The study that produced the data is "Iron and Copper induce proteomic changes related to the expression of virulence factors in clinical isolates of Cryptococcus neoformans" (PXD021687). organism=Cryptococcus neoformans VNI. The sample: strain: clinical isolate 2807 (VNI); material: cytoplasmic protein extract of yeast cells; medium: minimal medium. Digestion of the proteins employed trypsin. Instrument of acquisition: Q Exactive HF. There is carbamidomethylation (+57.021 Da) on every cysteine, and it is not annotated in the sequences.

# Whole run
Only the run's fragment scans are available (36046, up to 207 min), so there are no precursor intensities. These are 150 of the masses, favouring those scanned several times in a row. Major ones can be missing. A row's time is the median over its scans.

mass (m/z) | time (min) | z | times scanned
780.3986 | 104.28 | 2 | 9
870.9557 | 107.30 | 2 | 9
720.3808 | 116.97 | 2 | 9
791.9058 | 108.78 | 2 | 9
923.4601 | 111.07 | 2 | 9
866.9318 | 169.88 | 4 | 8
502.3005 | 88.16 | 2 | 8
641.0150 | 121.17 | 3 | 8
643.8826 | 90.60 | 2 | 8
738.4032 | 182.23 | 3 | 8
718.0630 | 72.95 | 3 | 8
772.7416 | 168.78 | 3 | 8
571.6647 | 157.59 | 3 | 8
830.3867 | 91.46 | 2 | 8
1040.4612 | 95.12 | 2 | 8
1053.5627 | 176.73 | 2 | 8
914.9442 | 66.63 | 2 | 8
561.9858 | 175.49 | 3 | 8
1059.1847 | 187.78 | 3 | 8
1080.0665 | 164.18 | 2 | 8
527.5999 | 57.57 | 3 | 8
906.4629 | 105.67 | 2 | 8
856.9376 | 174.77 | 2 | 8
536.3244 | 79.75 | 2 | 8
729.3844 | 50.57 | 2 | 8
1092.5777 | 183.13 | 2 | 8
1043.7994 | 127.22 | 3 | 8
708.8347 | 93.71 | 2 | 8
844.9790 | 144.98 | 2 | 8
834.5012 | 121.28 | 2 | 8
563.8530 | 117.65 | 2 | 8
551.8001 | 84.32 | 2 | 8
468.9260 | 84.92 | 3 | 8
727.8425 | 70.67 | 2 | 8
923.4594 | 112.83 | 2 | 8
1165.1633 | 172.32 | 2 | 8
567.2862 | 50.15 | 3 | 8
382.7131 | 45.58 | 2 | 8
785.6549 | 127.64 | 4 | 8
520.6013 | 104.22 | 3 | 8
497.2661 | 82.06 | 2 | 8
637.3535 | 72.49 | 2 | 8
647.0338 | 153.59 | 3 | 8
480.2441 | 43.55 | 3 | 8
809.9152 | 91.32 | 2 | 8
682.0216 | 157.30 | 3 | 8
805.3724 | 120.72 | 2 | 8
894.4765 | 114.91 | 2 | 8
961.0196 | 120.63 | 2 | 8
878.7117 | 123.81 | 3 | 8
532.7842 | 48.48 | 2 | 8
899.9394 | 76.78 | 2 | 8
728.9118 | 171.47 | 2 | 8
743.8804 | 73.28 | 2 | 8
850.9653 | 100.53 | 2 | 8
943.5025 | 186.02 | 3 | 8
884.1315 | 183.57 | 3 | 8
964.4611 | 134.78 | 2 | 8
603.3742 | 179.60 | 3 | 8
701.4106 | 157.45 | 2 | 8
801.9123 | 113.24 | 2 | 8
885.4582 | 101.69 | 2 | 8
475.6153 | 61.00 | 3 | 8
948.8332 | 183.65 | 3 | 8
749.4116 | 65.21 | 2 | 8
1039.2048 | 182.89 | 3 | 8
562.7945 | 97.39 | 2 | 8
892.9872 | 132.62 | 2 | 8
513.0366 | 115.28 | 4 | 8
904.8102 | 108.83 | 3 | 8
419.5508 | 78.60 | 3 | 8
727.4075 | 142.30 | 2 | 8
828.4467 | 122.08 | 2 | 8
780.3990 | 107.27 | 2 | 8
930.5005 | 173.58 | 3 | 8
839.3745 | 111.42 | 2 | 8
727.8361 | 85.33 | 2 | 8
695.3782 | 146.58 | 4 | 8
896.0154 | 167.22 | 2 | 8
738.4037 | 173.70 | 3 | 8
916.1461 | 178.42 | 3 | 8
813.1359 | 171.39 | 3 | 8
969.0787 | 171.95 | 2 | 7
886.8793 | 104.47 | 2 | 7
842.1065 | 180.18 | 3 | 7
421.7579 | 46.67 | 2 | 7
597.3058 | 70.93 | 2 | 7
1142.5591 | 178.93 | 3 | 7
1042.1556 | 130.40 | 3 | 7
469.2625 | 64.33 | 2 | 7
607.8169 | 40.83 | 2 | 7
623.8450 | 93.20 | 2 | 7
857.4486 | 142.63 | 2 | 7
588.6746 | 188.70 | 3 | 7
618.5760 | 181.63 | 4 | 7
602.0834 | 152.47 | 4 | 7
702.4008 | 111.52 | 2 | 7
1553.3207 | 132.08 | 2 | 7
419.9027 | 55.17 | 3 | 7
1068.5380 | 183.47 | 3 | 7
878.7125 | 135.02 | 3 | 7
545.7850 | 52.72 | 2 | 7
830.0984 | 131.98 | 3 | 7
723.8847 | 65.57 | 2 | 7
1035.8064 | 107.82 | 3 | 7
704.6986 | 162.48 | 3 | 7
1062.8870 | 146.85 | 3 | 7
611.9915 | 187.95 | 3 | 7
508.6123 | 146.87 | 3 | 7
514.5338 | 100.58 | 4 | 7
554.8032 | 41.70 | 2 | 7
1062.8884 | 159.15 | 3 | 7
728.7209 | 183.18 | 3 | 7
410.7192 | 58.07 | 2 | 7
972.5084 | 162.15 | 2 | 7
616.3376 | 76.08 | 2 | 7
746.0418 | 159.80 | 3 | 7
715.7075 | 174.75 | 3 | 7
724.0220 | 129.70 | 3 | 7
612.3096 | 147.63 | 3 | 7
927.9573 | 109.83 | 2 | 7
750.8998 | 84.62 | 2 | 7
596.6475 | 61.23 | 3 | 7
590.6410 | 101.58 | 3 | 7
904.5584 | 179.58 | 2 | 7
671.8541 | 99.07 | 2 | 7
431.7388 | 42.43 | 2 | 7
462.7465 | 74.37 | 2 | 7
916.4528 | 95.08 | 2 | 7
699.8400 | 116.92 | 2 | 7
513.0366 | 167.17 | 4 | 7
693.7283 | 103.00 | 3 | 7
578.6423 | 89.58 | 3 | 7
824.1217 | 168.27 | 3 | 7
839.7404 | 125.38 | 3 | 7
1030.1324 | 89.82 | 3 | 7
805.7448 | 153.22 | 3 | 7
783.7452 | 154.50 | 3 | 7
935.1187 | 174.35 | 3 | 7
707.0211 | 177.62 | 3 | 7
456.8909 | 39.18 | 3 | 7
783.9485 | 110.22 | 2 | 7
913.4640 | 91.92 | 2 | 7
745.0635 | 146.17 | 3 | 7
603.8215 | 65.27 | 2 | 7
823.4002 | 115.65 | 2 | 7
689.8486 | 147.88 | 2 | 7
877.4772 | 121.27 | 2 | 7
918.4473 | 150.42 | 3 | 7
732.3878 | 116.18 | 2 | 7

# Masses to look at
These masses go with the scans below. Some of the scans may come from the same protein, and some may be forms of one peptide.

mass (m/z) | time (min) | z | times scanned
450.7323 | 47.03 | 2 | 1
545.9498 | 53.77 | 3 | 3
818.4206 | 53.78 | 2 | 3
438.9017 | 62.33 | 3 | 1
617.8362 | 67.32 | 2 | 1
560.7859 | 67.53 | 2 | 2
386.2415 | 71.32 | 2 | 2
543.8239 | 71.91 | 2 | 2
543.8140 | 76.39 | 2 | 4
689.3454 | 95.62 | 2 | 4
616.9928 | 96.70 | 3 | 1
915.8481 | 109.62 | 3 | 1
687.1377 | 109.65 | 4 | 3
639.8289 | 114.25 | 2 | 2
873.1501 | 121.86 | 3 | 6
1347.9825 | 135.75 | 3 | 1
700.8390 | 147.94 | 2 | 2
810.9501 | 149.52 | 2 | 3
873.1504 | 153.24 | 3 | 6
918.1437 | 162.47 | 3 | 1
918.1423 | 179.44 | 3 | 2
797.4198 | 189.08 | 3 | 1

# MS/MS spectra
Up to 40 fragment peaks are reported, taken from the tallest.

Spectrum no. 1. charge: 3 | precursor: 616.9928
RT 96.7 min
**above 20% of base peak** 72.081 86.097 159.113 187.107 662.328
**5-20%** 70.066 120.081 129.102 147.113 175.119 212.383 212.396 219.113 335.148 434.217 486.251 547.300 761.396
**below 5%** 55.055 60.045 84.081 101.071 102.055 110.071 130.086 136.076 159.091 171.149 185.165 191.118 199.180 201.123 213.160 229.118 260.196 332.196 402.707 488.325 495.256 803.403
What each peak is: none
Peptide call: unknown

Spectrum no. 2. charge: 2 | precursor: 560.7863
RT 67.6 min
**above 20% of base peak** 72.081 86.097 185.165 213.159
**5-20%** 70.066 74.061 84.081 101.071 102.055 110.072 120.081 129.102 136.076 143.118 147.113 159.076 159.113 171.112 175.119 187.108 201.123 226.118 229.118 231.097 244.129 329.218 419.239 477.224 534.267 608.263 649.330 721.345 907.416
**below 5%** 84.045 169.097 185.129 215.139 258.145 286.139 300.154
What each peak is: 231.097 is y2; 649.330 is y6; 187.108 is b2; 244.129 is b3; 534.267 is y5-H2O; 169.097 is b2-H2O; 226.118 is b3-H2O; 159.113 is a2; 143.118 is GI-CO internal; 171.112 is GI internal; 201.123 is ID-CO internal; 229.118 is ID internal; 258.145 is SGI internal; 286.139 is GID internal; 419.239 is PAHL internal; 70.066 is immonium P; 72.081 is immonium V; 86.097 is immonium L/I; 110.072 is immonium H
Peptide call: VSGIDPAHLPD
Confidence: 90%
Protein: Oxidoreductase (CNAG_04415, J9VUQ4)

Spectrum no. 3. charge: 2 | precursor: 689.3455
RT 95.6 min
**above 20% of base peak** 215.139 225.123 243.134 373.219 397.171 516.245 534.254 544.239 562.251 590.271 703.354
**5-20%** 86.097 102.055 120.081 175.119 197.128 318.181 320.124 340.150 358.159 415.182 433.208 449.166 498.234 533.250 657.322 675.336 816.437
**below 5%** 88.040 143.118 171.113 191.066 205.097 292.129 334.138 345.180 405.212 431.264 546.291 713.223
What each peak is: 175.119 is y1; 373.219 is y3; 533.250 is y4; 590.271 is y5; 703.354 is y6; 816.437 is y7; 243.134 is b2; 358.159 is b3; 415.182 is b4; 562.251 is b5; 675.336 is b6; 225.123 is b2-H2O; 340.150 is b3-H2O; 397.171 is b4-H2O; 544.239 is b5-H2O; 657.322 is b6-H2O; 102.055 is a1; 215.139 is a2; 534.254 is a5; 143.118 is LG-CO internal; 171.113 is LG internal; 205.097 is GF internal; 318.181 is GFI internal; 320.124 is DGF internal; 431.264 is GFIL internal; 433.208 is LDGF internal; 86.097 is immonium L/I; 88.040 is immonium D; 120.081 is immonium F
Peptide call: ELDGFILGCPTR
Confidence: 99%
Protein: NAD(P)H:quinone oxidoreductase, type IV (CNAG_03948, J9VH22)

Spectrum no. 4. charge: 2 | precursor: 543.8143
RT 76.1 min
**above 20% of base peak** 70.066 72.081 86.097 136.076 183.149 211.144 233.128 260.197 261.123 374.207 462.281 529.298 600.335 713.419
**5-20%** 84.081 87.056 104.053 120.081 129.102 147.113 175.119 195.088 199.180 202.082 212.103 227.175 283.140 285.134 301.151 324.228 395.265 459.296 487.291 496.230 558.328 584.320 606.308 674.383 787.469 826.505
What each peak is: 147.113 is y1; 260.197 is y2; 529.298 is y5; 600.335 is y6; 713.419 is y7; 826.505 is y8; 462.281 is y9++; 261.123 is b2; 374.207 is b3; 487.291 is b4; 558.328 is b5; 129.102 is y1-H2O; 233.128 is a2; 459.296 is a4; 183.149 is PI-CO internal; 199.180 is II-CO internal; 211.144 is PI internal; 227.175 is II internal; 324.228 is PII internal; 395.265 is PIIA internal; 70.066 is immonium P; 84.081 is immonium K-NH3; 86.097 is immonium L/I; 136.076 is immonium Y
Peptide call: YPIIAPGDLK
Confidence: 99%
Protein: NAD(P)H:quinone oxidoreductase, type IV (CNAG_03948, J9VH22)

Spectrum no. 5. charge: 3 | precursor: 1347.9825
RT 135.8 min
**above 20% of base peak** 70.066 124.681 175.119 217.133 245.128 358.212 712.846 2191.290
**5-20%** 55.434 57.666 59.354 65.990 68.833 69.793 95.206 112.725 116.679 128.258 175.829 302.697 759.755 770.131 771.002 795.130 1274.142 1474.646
What each peak is: none
Peptide call: no peptide assigned

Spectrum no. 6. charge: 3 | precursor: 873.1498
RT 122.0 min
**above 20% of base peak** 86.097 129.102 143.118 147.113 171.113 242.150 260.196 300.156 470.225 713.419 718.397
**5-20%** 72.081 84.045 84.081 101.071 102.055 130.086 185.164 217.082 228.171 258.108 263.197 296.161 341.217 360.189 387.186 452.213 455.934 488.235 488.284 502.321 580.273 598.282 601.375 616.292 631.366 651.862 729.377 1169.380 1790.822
What each peak is: 147.113 is y1; 260.196 is y2; 502.321 is y4; 631.366 is y5; 718.397 is y6; 651.862 is y11++; 171.113 is b2; 300.156 is b3; 387.186 is b4; 488.235 is b5; 616.292 is b7; 729.377 is b8; 129.102 is y1-H2O; 130.086 is y1-NH3; 470.225 is b5-H2O; 598.282 is b7-H2O; 143.118 is a2; 217.082 is ES internal; 228.171 is VK internal; 242.150 is IQ internal; 258.108 is QE internal; 341.217 is VIQ internal; 360.189 is PYV internal; 488.284 is VKPY internal; 72.081 is immonium V; 84.045 is immonium E-H2O; 84.081 is immonium K-NH3; 86.097 is immonium L/I; 101.071 is immonium Q; 102.055 is immonium E
Peptide call: GLESTGAIVKPYVIQETLSEEILK
Confidence: 99%
Protein: NAD(P)H:quinone oxidoreductase, type IV (CNAG_03948, J9VH22)

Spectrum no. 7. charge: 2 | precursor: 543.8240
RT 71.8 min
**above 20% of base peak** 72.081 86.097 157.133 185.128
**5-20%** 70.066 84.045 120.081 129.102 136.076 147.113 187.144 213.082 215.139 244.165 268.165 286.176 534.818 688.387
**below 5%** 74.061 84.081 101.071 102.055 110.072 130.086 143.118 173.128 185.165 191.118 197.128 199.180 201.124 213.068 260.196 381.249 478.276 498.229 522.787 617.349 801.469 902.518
What each peak is: 147.113 is y1; 260.196 is y2; 617.349 is y5; 688.387 is y6; 801.469 is y7; 902.518 is y8; 185.128 is b2; 286.176 is b3; 129.102 is y1-H2O; 130.086 is y1-NH3; 478.276 is y9-H2O++; 268.165 is b3-H2O; 381.249 is b4-H2O; 157.133 is a2; 534.818 is parent-H2O++; 187.144 is TL-CO internal; 197.128 is TL-H2O internal; 215.139 is TL internal; 72.081 is immonium V; 74.061 is immonium T; 84.045 is immonium E-H2O; 84.081 is immonium K-NH3; 86.097 is immonium L/I; 102.055 is immonium E
Peptide call: IATLAEEVIK
Confidence: 99%
Protein: NAD(P)H:quinone oxidoreductase, type IV (CNAG_03948, J9VH22)

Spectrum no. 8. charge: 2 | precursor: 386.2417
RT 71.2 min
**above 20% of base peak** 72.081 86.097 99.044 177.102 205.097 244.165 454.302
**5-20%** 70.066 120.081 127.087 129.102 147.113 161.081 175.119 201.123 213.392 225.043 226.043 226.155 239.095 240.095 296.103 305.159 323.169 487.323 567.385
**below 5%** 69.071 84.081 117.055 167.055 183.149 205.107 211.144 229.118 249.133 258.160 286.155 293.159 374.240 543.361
What each peak is: 147.113 is y1; 244.165 is y2; 454.302 is y4; 567.385 is y5; 205.097 is b2; 129.102 is y1-H2O; 226.155 is y2-H2O; 177.102 is a2; 183.149 is IP-CO internal; 211.144 is IP internal; 70.066 is immonium P; 84.081 is immonium K-NH3; 86.097 is immonium L/I; 120.081 is immonium F
Peptide call: GFIPIPK
Confidence: 98%
Protein: Oxidoreductase (CNAG_04415, J9VUQ4)

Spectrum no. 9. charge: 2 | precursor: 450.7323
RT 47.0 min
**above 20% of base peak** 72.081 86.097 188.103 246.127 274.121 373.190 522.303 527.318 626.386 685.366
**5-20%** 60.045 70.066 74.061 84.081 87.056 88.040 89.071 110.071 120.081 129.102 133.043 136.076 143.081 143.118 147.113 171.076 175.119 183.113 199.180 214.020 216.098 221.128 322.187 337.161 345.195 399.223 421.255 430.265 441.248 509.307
What each peak is: 175.119 is y1; 322.187 is y2; 421.255 is y3; 522.303 is y4; 685.366 is y5; 216.098 is b2; 87.056 is a1; 188.103 is a2; 72.081 is immonium V; 74.061 is immonium T; 120.081 is immonium F; 136.076 is immonium Y
Peptide call: NTYTVFR
Confidence: 99%
Protein: Endopeptidase (CNAG_04635, J9W0K6)
Looks chimeric with: CLVPPSVK (2+), giving 147.113 is y1; 274.121 is b2; 373.190 is b3; 430.265 is y4; 527.318 is y5; 626.386 is y6

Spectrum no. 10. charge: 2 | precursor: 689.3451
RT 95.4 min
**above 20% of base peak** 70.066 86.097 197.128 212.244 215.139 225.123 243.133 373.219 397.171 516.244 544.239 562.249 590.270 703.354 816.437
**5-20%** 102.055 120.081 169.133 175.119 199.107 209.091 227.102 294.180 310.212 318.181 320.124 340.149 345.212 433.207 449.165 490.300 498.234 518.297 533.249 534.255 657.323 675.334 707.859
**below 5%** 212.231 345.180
Same precursor as scan 3 and at about the same time. The peaks in common include scan 3's b5, b6, y1, y3, y4, y5, y6 and y7.
What each peak is: 175.119 is y1; 373.219 is y3; 533.249 is y4; 590.270 is y5; 703.354 is y6; 816.437 is y7; 243.133 is b2; 562.249 is b5; 675.334 is b6; 225.123 is b2-H2O; 340.149 is b3-H2O; 397.171 is b4-H2O; 544.239 is b5-H2O; 657.323 is b6-H2O; 102.055 is a1; 215.139 is a2; 534.255 is a5; 199.107 is PT internal; 318.181 is GFI internal; 320.124 is DGF internal; 433.207 is LDGF internal; 70.066 is immonium P; 86.097 is immonium L/I; 120.081 is immonium F
Peptide call: ELDGFILGCPTR
Confidence: 99%
Protein: NAD(P)H:quinone oxidoreductase, type IV (CNAG_03948, J9VH22)

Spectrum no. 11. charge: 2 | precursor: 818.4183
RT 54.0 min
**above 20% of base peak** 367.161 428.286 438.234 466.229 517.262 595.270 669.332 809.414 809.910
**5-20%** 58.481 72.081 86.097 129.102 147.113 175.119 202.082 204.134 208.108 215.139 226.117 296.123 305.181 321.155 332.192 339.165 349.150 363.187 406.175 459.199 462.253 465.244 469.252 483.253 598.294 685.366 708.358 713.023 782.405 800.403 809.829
What each peak is: 147.113 is y1; 204.134 is y2; 332.192 is y3; 469.252 is y4; 598.294 is y5; 669.332 is y6; 782.405 is y7; 226.117 is b2; 483.253 is b5; 129.102 is y1-H2O; 208.108 is b2-H2O; 296.123 is b3-NH3; 367.161 is b4-NH3; 465.244 is b5-H2O; 466.229 is b5-NH3; 595.270 is b6-NH3; 708.358 is b7-NH3; 809.414 is parent-H2O++; 809.910 is parent-NH3++; 72.081 is immonium V; 86.097 is immonium L/I
Peptide call: QPSAVELEIAEHQGK
Confidence: 99%
Protein: NAD(P)H:quinone oxidoreductase, type IV (CNAG_03948, J9VH22)

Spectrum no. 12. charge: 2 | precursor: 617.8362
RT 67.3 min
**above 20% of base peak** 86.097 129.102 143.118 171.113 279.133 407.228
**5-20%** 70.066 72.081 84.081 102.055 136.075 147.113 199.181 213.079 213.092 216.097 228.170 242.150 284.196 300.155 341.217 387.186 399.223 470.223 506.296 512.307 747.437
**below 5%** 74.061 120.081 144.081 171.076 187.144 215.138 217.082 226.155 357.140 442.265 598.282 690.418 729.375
Compared with scan 6, the neutral mass is about 1382.77 Da lighter. The peaks in common include scan 6's b2, b3, b4 and b8.
What each peak is: 279.133 is y2; 407.228 is y3; 506.296 is y4; 690.418 is y6; 747.437 is y7; 171.113 is b2; 300.155 is b3; 387.186 is b4; 729.375 is b8; 470.223 is b5-H2O; 598.282 is b7-H2O; 143.118 is a2; 217.082 is ES internal; 226.155 is KP internal; 228.170 is VK internal; 242.150 is GAI internal; 284.196 is AIV internal; 341.217 is GAIV internal; 70.066 is immonium P; 72.081 is immonium V; 74.061 is immonium T; 84.081 is immonium K-NH3; 86.097 is immonium L/I; 102.055 is immonium E; 136.075 is immonium Y
Peptide call: GLESTGAIVKPY
Confidence: 99%
Protein: NAD(P)H:quinone oxidoreductase, type IV (CNAG_03948, J9VH22)

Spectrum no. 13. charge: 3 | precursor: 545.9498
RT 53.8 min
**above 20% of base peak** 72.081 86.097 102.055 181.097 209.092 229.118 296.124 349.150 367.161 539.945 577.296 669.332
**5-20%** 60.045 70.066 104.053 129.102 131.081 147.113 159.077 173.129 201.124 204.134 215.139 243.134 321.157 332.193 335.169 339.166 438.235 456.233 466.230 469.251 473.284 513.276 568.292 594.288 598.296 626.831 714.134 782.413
The same neutral mass as scan 11, at another charge and at about the same time. Shared peaks include scan 11's y1, y2, y3, y4, y5, y6 and y7.
What each peak is: 147.113 is y1; 204.134 is y2; 332.193 is y3; 469.251 is y4; 598.296 is y5; 669.332 is y6; 335.169 is y6++; 782.413 is y7; 456.233 is y8++; 577.296 is y10++; 626.831 is y11++; 129.102 is y1-H2O; 568.292 is y10-H2O++; 209.092 is b2-NH3; 296.124 is b3-NH3; 367.161 is b4-NH3; 466.230 is b5-NH3; 594.288 is b6-H2O; 539.945 is parent-H2O+++; 131.081 is SA-CO internal; 159.077 is SA internal; 201.124 is VE-CO internal; 215.139 is EL-CO internal; 229.118 is VE internal; 243.134 is EL internal; 60.045 is immonium S; 70.066 is immonium P; 72.081 is immonium V; 86.097 is immonium L/I; 102.055 is immonium E
Peptide call: QPSAVELEIAEHQGK
Confidence: 99%
Protein: NAD(P)H:quinone oxidoreductase, type IV (CNAG_03948, J9VH22)

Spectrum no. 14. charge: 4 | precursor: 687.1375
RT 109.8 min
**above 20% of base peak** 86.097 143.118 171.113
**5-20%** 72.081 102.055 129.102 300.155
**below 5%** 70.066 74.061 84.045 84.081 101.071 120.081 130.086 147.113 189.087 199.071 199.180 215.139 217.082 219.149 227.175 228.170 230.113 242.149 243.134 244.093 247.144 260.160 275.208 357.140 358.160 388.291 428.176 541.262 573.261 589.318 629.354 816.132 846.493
Compared with scan 6, the neutral mass is about 128.09 Da heavier. The peaks in common include scan 6's b2, b3 and y1. Shifted by that mass: scan 6's y2 to 388.291 (y3 here), y6 to 846.493 (y7 here).
What each peak is: 147.113 is y1; 74.061 is y1++; 275.208 is y2; 388.291 is y3; 846.493 is y7; 816.132 is y22+++; 171.113 is b2; 300.155 is b3; 129.102 is y1-H2O; 130.086 is y1-NH3; 143.118 is a2; 189.087 is ST internal; 199.071 is ES-H2O internal; 199.180 is IL-CO internal; 215.139 is TL internal; 217.082 is ES internal; 227.175 is IL internal; 228.170 is VK internal; 230.113 is TGA internal; 242.149 is IQ internal; 243.134 is LE internal; 70.066 is immonium P; 72.081 is immonium V; 84.045 is immonium E-H2O; 84.081 is immonium K-NH3; 86.097 is immonium L/I; 101.071 is immonium Q; 102.055 is immonium E
Peptide call: GLESTGAIVKPYVIQETLSEEILKK
Confidence: 90%
Protein: NAD(P)H:quinone oxidoreductase, type IV (CNAG_03948, J9VH22)

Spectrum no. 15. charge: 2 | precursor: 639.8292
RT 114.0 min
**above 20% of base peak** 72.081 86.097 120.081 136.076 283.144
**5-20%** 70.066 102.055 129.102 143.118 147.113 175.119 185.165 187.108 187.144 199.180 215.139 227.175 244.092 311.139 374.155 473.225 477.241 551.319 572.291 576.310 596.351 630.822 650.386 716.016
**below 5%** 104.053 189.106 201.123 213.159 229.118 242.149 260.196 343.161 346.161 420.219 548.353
What each peak is: 147.113 is y1; 551.319 is y5; 650.386 is y6; 311.139 is b2; 129.102 is y1-H2O; 283.144 is a2; 630.822 is parent-H2O++; 72.081 is immonium V; 120.081 is immonium F; 136.076 is immonium Y
Peptide call: YFGNFVGTFVK
Confidence: 90%
Protein: NAD(P)H:quinone oxidoreductase, type IV (CNAG_03948, J9VH22)
Looks chimeric with: AGLTIDQIDAVELVGGSTR (3+), giving 175.119 is y1; 242.149 is b3; 420.219 is y4; 477.241 is y5; 576.310 is y6

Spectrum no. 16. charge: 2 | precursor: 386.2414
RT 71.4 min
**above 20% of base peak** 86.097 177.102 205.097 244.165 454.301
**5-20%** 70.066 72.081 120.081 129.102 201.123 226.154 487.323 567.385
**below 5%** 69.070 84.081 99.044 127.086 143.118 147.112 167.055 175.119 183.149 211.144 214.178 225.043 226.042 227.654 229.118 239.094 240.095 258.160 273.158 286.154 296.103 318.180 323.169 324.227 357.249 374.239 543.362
Same precursor as scan 8 and at about the same time. The peaks in common include that scan's b2, y1, y2, y4 and y5.
What each peak is: 147.112 is y1; 244.165 is y2; 357.249 is y3; 454.301 is y4; 227.654 is y4++; 567.385 is y5; 205.097 is b2; 318.180 is b3; 129.102 is y1-H2O; 226.154 is y2-H2O; 177.102 is a2; 183.149 is IP-CO internal; 211.144 is IP internal; 324.227 is IPI internal; 70.066 is immonium P; 84.081 is immonium K-NH3; 86.097 is immonium L/I; 120.081 is immonium F
Peptide call: GFIPIPK
Confidence: 99%
Protein: Oxidoreductase (CNAG_04415, J9VUQ4)

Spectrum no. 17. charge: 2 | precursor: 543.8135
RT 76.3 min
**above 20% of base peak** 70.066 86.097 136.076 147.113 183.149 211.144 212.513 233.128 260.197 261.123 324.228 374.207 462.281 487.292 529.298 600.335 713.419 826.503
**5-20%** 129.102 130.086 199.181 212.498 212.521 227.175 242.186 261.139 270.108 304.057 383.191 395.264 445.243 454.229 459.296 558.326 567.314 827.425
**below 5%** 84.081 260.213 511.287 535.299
The same precursor as scan 4 and at about the same time. Recurring here: scan 4's b5, y1, y2, y5, y6, y7, y8 and y9++.
What each peak is: 147.113 is y1; 260.197 is y2; 529.298 is y5; 600.335 is y6; 713.419 is y7; 826.503 is y8; 462.281 is y9++; 261.123 is b2; 374.207 is b3; 487.292 is b4; 558.326 is b5; 827.425 is b8; 129.102 is y1-H2O; 130.086 is y1-NH3; 242.186 is y2-H2O; 511.287 is y5-H2O; 233.128 is a2; 459.296 is a4; 535.299 is parent-NH3++; 183.149 is PI-CO internal; 199.181 is II-CO internal; 211.144 is PI internal; 227.175 is II internal; 270.108 is PGD internal; 324.228 is PII internal; 383.191 is PGDL internal; 395.264 is PIIA internal; 70.066 is immonium P; 84.081 is immonium K-NH3; 86.097 is immonium L/I; 136.076 is immonium Y
Peptide call: YPIIAPGDLK
Confidence: 99%
Protein: NAD(P)H:quinone oxidoreductase, type IV (CNAG_03948, J9VH22)

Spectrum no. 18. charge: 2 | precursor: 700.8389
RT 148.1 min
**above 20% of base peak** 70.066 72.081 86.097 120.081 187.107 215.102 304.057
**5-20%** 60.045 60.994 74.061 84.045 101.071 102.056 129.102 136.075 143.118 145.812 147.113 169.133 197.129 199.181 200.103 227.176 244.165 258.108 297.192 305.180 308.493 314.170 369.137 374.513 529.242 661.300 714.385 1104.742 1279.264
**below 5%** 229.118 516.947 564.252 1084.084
What each peak is: none
Peptide call: none found

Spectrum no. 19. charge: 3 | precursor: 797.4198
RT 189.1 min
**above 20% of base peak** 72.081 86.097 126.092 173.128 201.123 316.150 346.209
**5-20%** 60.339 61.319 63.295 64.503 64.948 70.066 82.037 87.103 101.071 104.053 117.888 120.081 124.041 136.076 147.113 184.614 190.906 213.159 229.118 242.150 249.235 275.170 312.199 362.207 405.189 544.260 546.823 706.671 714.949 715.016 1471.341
What each peak is: none
Peptide call: no peptide assigned

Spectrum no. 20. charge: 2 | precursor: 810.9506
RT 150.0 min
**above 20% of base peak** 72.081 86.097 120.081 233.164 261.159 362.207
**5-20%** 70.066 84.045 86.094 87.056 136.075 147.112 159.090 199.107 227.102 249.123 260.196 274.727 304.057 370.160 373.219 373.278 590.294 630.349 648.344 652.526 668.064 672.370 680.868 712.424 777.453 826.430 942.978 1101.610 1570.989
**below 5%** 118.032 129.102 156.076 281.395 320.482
What each peak is: 147.112 is y1; 712.424 is b7; 129.102 is y1-H2O; 199.107 is b2-NH3; 70.066 is immonium P; 72.081 is immonium V; 84.045 is immonium Q-NH3; 86.097 is immonium L/I; 120.081 is immonium F
Peptide call: KSGVPRSQIFICTK
Confidence: 35%
Protein: Oxidoreductase (CNAG_04415, J9VUQ4), if the peptide is right

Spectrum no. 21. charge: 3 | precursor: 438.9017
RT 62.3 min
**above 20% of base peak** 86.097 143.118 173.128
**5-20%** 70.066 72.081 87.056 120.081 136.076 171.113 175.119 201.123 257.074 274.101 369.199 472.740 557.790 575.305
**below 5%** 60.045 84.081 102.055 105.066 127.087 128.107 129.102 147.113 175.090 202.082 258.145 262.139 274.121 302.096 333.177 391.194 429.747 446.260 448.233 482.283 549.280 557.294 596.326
What each peak is: none
Peptide call: no reliable match

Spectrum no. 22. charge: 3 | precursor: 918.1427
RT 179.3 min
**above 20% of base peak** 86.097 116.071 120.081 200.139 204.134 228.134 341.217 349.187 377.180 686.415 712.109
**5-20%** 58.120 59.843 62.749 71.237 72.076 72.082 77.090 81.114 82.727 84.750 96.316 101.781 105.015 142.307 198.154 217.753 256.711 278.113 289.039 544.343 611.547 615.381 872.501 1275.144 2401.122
What each peak is: 204.134 is y2; 544.343 is y6; 615.381 is y7; 686.415 is y8; 872.501 is y9; 278.113 is b3; 377.180 is b4; 349.187 is a4; 200.139 is QV-CO internal; 228.134 is QV internal; 341.217 is GALV internal; 72.082 is immonium V; 86.097 is immonium L/I; 120.081 is immonium F
Peptide call: YGGVPAQVATFFDQTGQLWAAGALVGK
Confidence: 90%
Protein: NAD(P)H:quinone oxidoreductase, type IV (CNAG_03948, J9VH22)

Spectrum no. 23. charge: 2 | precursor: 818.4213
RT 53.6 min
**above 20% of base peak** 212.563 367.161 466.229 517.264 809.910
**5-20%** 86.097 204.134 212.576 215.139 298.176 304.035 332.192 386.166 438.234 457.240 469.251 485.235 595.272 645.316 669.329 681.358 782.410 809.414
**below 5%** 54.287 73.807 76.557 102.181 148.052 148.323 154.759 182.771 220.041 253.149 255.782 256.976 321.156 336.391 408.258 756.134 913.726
Same neutral mass as scan 13, in a different charge state and at about the same time. The peaks in common include scan 13's y2, y3, y4, y6 and y7.
What each peak is: 204.134 is y2; 332.192 is y3; 469.251 is y4; 669.329 is y6; 782.410 is y7; 367.161 is b4-NH3; 466.229 is b5-NH3; 595.272 is b6-NH3; 809.414 is parent-H2O++; 809.910 is parent-NH3++; 86.097 is immonium L/I
Peptide call: QPSAVELEIAEHQGK
Confidence: 90%
Protein: NAD(P)H:quinone oxidoreductase, type IV (CNAG_03948, J9VH22)

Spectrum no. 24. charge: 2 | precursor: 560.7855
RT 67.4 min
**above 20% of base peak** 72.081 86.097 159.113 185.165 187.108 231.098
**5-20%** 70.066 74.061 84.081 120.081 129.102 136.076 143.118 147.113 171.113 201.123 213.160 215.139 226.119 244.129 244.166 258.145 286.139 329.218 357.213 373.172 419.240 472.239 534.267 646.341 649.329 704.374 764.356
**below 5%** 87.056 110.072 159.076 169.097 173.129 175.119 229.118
The same precursor as scan 2 and at about the same time. Shared peaks include that scan's b2, b3, y2 and y6.
What each peak is: 231.098 is y2; 649.329 is y6; 764.356 is y7; 187.108 is b2; 244.129 is b3; 357.213 is b4; 472.239 is b5; 534.267 is y5-H2O; 169.097 is b2-H2O; 226.119 is b3-H2O; 159.113 is a2; 329.218 is a4; 143.118 is GI-CO internal; 171.113 is GI internal; 201.123 is ID-CO internal; 229.118 is ID internal; 258.145 is SGI internal; 286.139 is GID internal; 373.172 is SGID internal; 419.240 is PAHL internal; 70.066 is immonium P; 72.081 is immonium V; 86.097 is immonium L/I; 110.072 is immonium H
Peptide call: VSGIDPAHLPD
Confidence: 99%
Protein: Oxidoreductase (CNAG_04415, J9VUQ4)

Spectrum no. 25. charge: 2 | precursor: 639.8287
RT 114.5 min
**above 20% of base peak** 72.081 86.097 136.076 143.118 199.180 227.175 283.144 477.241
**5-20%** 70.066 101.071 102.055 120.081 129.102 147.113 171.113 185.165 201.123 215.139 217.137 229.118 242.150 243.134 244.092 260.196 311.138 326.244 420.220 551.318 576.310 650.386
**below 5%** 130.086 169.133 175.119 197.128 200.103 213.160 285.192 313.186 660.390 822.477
Same precursor as scan 15. The peaks in common include that scan's b2, y1, y5 and y6.
What each peak is: 147.113 is y1; 551.318 is y5; 650.386 is y6; 311.138 is b2; 129.102 is y1-H2O; 130.086 is y1-NH3; 283.144 is a2; 72.081 is immonium V; 120.081 is immonium F; 136.076 is immonium Y
Peptide call: YFGNFVGTFVK
Confidence: 90%
Protein: NAD(P)H:quinone oxidoreductase, type IV (CNAG_03948, J9VH22)

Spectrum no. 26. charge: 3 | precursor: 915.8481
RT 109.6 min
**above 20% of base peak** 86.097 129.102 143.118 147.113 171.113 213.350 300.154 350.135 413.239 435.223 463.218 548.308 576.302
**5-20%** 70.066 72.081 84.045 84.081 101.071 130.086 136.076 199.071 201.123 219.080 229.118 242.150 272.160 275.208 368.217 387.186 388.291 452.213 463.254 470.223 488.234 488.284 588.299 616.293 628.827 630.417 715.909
The same neutral mass as scan 14, at another charge and at about the same time. Shared peaks include scan 14's b2, b3, y1, y2 and y3.
What each peak is: 147.113 is y1; 275.208 is y2; 388.291 is y3; 630.417 is y5; 715.909 is y12++; 171.113 is b2; 300.154 is b3; 387.186 is b4; 488.234 is b5; 616.293 is b7; 129.102 is y1-H2O; 130.086 is y1-NH3; 470.223 is b5-H2O; 143.118 is a2; 272.160 is a3; 588.299 is a7; 242.150 is GAI internal; 488.284 is VKPY internal; 70.066 is immonium P; 72.081 is immonium V; 84.045 is immonium E-H2O; 84.081 is immonium K-NH3; 86.097 is immonium L/I; 101.071 is immonium Q; 136.076 is immonium Y
Peptide call: GLESTGAIVKPYVIQETLSEEILKK
Confidence: 90%
Protein: NAD(P)H:quinone oxidoreductase, type IV (CNAG_03948, J9VH22)

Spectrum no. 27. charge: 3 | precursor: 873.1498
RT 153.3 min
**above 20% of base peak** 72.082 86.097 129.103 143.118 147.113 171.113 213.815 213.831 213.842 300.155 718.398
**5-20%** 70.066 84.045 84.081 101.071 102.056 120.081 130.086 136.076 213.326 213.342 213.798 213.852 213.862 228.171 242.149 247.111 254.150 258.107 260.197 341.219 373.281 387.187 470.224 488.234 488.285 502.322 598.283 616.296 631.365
The same precursor as scan 6, but 31 min later. Recurring here: that scan's b4, b5, b7, y1, y2, y4, y5 and y6.
What each peak is: 147.113 is y1; 260.197 is y2; 373.281 is y3; 502.322 is y4; 631.365 is y5; 718.398 is y6; 171.113 is b2; 300.155 is b3; 387.187 is b4; 488.234 is b5; 616.296 is b7; 129.103 is y1-H2O; 130.086 is y1-NH3; 470.224 is b5-H2O; 598.283 is b7-H2O; 143.118 is a2; 228.171 is VK internal; 242.149 is IQ internal; 258.107 is QE internal; 341.219 is VIQ internal; 488.285 is VKPY internal; 70.066 is immonium P; 72.082 is immonium V; 84.045 is immonium E-H2O; 84.081 is immonium K-NH3; 86.097 is immonium L/I; 101.071 is immonium Q; 102.056 is immonium E; 136.076 is immonium Y
Peptide call: GLESTGAIVKPYVIQETLSEEILK
Confidence: 90%
Protein: NAD(P)H:quinone oxidoreductase, type IV (CNAG_03948, J9VH22)

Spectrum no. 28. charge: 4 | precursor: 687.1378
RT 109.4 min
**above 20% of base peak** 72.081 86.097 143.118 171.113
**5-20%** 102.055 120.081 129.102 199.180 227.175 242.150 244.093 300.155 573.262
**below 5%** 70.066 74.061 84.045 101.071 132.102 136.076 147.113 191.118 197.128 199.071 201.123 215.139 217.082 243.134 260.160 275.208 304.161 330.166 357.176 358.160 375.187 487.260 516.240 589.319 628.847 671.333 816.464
The same neutral mass as scan 26, at another charge and at about the same time. Recurring here: that scan's b2, b3, y1 and y2.
What each peak is: 147.113 is y1; 74.061 is y1++; 275.208 is y2; 171.113 is b2; 300.155 is b3; 129.102 is y1-H2O; 143.118 is a2; 197.128 is TL-H2O internal; 199.071 is ES-H2O internal; 199.180 is IL-CO internal; 201.123 is LS internal; 215.139 is TL internal; 217.082 is ES internal; 227.175 is IL internal; 242.150 is IQ internal; 243.134 is LE internal; 330.166 is LES internal; 70.066 is immonium P; 72.081 is immonium V; 84.045 is immonium E-H2O; 86.097 is immonium L/I; 101.071 is immonium Q; 102.055 is immonium E; 136.076 is immonium Y
Peptide call: GLESTGAIVKPYVIQETLSEEILKK
Confidence: 60%
Protein: NAD(P)H:quinone oxidoreductase, type IV (CNAG_03948, J9VH22), if the peptide is right

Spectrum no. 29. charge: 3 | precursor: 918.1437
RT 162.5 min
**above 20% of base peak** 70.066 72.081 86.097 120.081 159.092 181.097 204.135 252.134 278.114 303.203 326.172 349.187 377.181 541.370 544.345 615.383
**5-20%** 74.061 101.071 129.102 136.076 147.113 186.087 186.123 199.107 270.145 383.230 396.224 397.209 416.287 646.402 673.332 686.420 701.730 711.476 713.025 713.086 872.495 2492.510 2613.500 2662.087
The same precursor as scan 22, but 17 min earlier. Shared peaks include that scan's b3, b4, y2, y6, y7, y8 and y9.
What each peak is: 147.113 is y1; 74.061 is y1++; 204.135 is y2; 303.203 is y3; 416.287 is y4; 544.345 is y6; 615.383 is y7; 686.420 is y8; 872.495 is y9; 278.114 is b3; 377.181 is b4; 673.332 is b7; 129.102 is y1-H2O; 186.123 is y2-H2O; 349.187 is a4; 186.087 is GQ internal; 396.224 is VPAQ internal; 70.066 is immonium P; 72.081 is immonium V; 86.097 is immonium L/I; 101.071 is immonium Q; 120.081 is immonium F; 136.076 is immonium Y; 159.092 is immonium W
Peptide call: YGGVPAQVATFFDQTGQLWAAGALVGK
Confidence: 90%
Protein: NAD(P)H:quinone oxidoreductase, type IV (CNAG_03948, J9VH22)

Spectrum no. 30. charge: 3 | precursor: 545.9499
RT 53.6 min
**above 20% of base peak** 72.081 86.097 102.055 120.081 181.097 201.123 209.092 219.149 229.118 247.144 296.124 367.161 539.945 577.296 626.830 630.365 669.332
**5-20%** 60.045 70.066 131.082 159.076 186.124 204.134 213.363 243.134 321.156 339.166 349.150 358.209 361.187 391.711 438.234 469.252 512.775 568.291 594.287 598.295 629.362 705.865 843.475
The same neutral mass as scan 23, at another charge and at about the same time. Recurring here: that scan's y2, y4 and y6.
What each peak is: 204.134 is y2; 469.252 is y4; 598.295 is y5; 669.332 is y6; 391.711 is y7++; 512.775 is y9++; 577.296 is y10++; 626.830 is y11++; 705.865 is y13++; 186.124 is y2-H2O; 568.291 is y10-H2O++; 209.092 is b2-NH3; 296.124 is b3-NH3; 367.161 is b4-NH3; 594.287 is b6-H2O; 539.945 is parent-H2O+++; 131.082 is SA-CO internal; 159.076 is SA internal; 201.123 is VE-CO internal; 229.118 is VE internal; 243.134 is EL internal; 60.045 is immonium S; 70.066 is immonium P; 72.081 is immonium V; 86.097 is immonium L/I; 102.055 is immonium E
Peptide call: QPSAVELEIAEHQGK
Confidence: 99%
Protein: NAD(P)H:quinone oxidoreductase, type IV (CNAG_03948, J9VH22)

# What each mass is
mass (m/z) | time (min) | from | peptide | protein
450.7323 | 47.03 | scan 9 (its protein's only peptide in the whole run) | NTYTVFR | Endopeptidase (J9W0K6) (rests on one peptide)
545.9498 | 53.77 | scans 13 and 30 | QPSAVELEIAEHQGK | NAD(P)H:quinone oxidoreductase, type IV (J9VH22)
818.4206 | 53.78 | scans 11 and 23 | QPSAVELEIAEHQGK | NAD(P)H:quinone oxidoreductase, type IV (J9VH22)
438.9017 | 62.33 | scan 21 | not assigned | -
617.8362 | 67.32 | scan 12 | GLESTGAIVKPY | NAD(P)H:quinone oxidoreductase, type IV (J9VH22)
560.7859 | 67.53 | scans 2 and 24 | VSGIDPAHLPD | Oxidoreductase (J9VUQ4)
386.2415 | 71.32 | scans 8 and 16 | GFIPIPK | Oxidoreductase (J9VUQ4)
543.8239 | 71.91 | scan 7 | IATLAEEVIK | NAD(P)H:quinone oxidoreductase, type IV (J9VH22)
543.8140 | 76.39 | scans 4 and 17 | YPIIAPGDLK | NAD(P)H:quinone oxidoreductase, type IV (J9VH22)
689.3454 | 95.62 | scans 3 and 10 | ELDGFILGCPTR | NAD(P)H:quinone oxidoreductase, type IV (J9VH22)
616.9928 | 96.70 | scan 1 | not assigned | -
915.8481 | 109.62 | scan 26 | GLESTGAIVKPYVIQETLSEEILKK | NAD(P)H:quinone oxidoreductase, type IV (J9VH22)
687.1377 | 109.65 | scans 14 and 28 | GLESTGAIVKPYVIQETLSEEILKK | NAD(P)H:quinone oxidoreductase, type IV (J9VH22)
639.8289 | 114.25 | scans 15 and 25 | YFGNFVGTFVK | NAD(P)H:quinone oxidoreductase, type IV (J9VH22)
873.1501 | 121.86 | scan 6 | GLESTGAIVKPYVIQETLSEEILK | NAD(P)H:quinone oxidoreductase, type IV (J9VH22)
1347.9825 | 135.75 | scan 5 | not assigned | -
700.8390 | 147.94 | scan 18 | not assigned | -
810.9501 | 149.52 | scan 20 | KSGVPRSQIFICTK (only a guess) | Oxidoreductase (J9VUQ4), if the peptide is right
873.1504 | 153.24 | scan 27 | GLESTGAIVKPYVIQETLSEEILK | NAD(P)H:quinone oxidoreductase, type IV (J9VH22)
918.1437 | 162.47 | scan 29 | YGGVPAQVATFFDQTGQLWAAGALVGK | NAD(P)H:quinone oxidoreductase, type IV (J9VH22)
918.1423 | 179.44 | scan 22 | YGGVPAQVATFFDQTGQLWAAGALVGK | NAD(P)H:quinone oxidoreductase, type IV (J9VH22)
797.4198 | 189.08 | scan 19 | not assigned | -

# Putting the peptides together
- Scans 2, 8, 16 and 24: 2 peptides of Oxidoreductase (CNAG_04415, J9VUQ4). These scans cover residues 238-244 and 281-291 of its 291 residues. Scan 20 may belong here too.
- Scans 3, 4, 6, 7, 10, 11, 12, 13, 14, 15, 17, 22, 23, 25, 26, 27, 29 and 30: 9 peptides of NAD(P)H:quinone oxidoreductase, type IV (CNAG_03948, J9VH22). These scans cover residues 18-52, 63-111 and 179-204 of its 338 residues. Scan 28 may belong here too.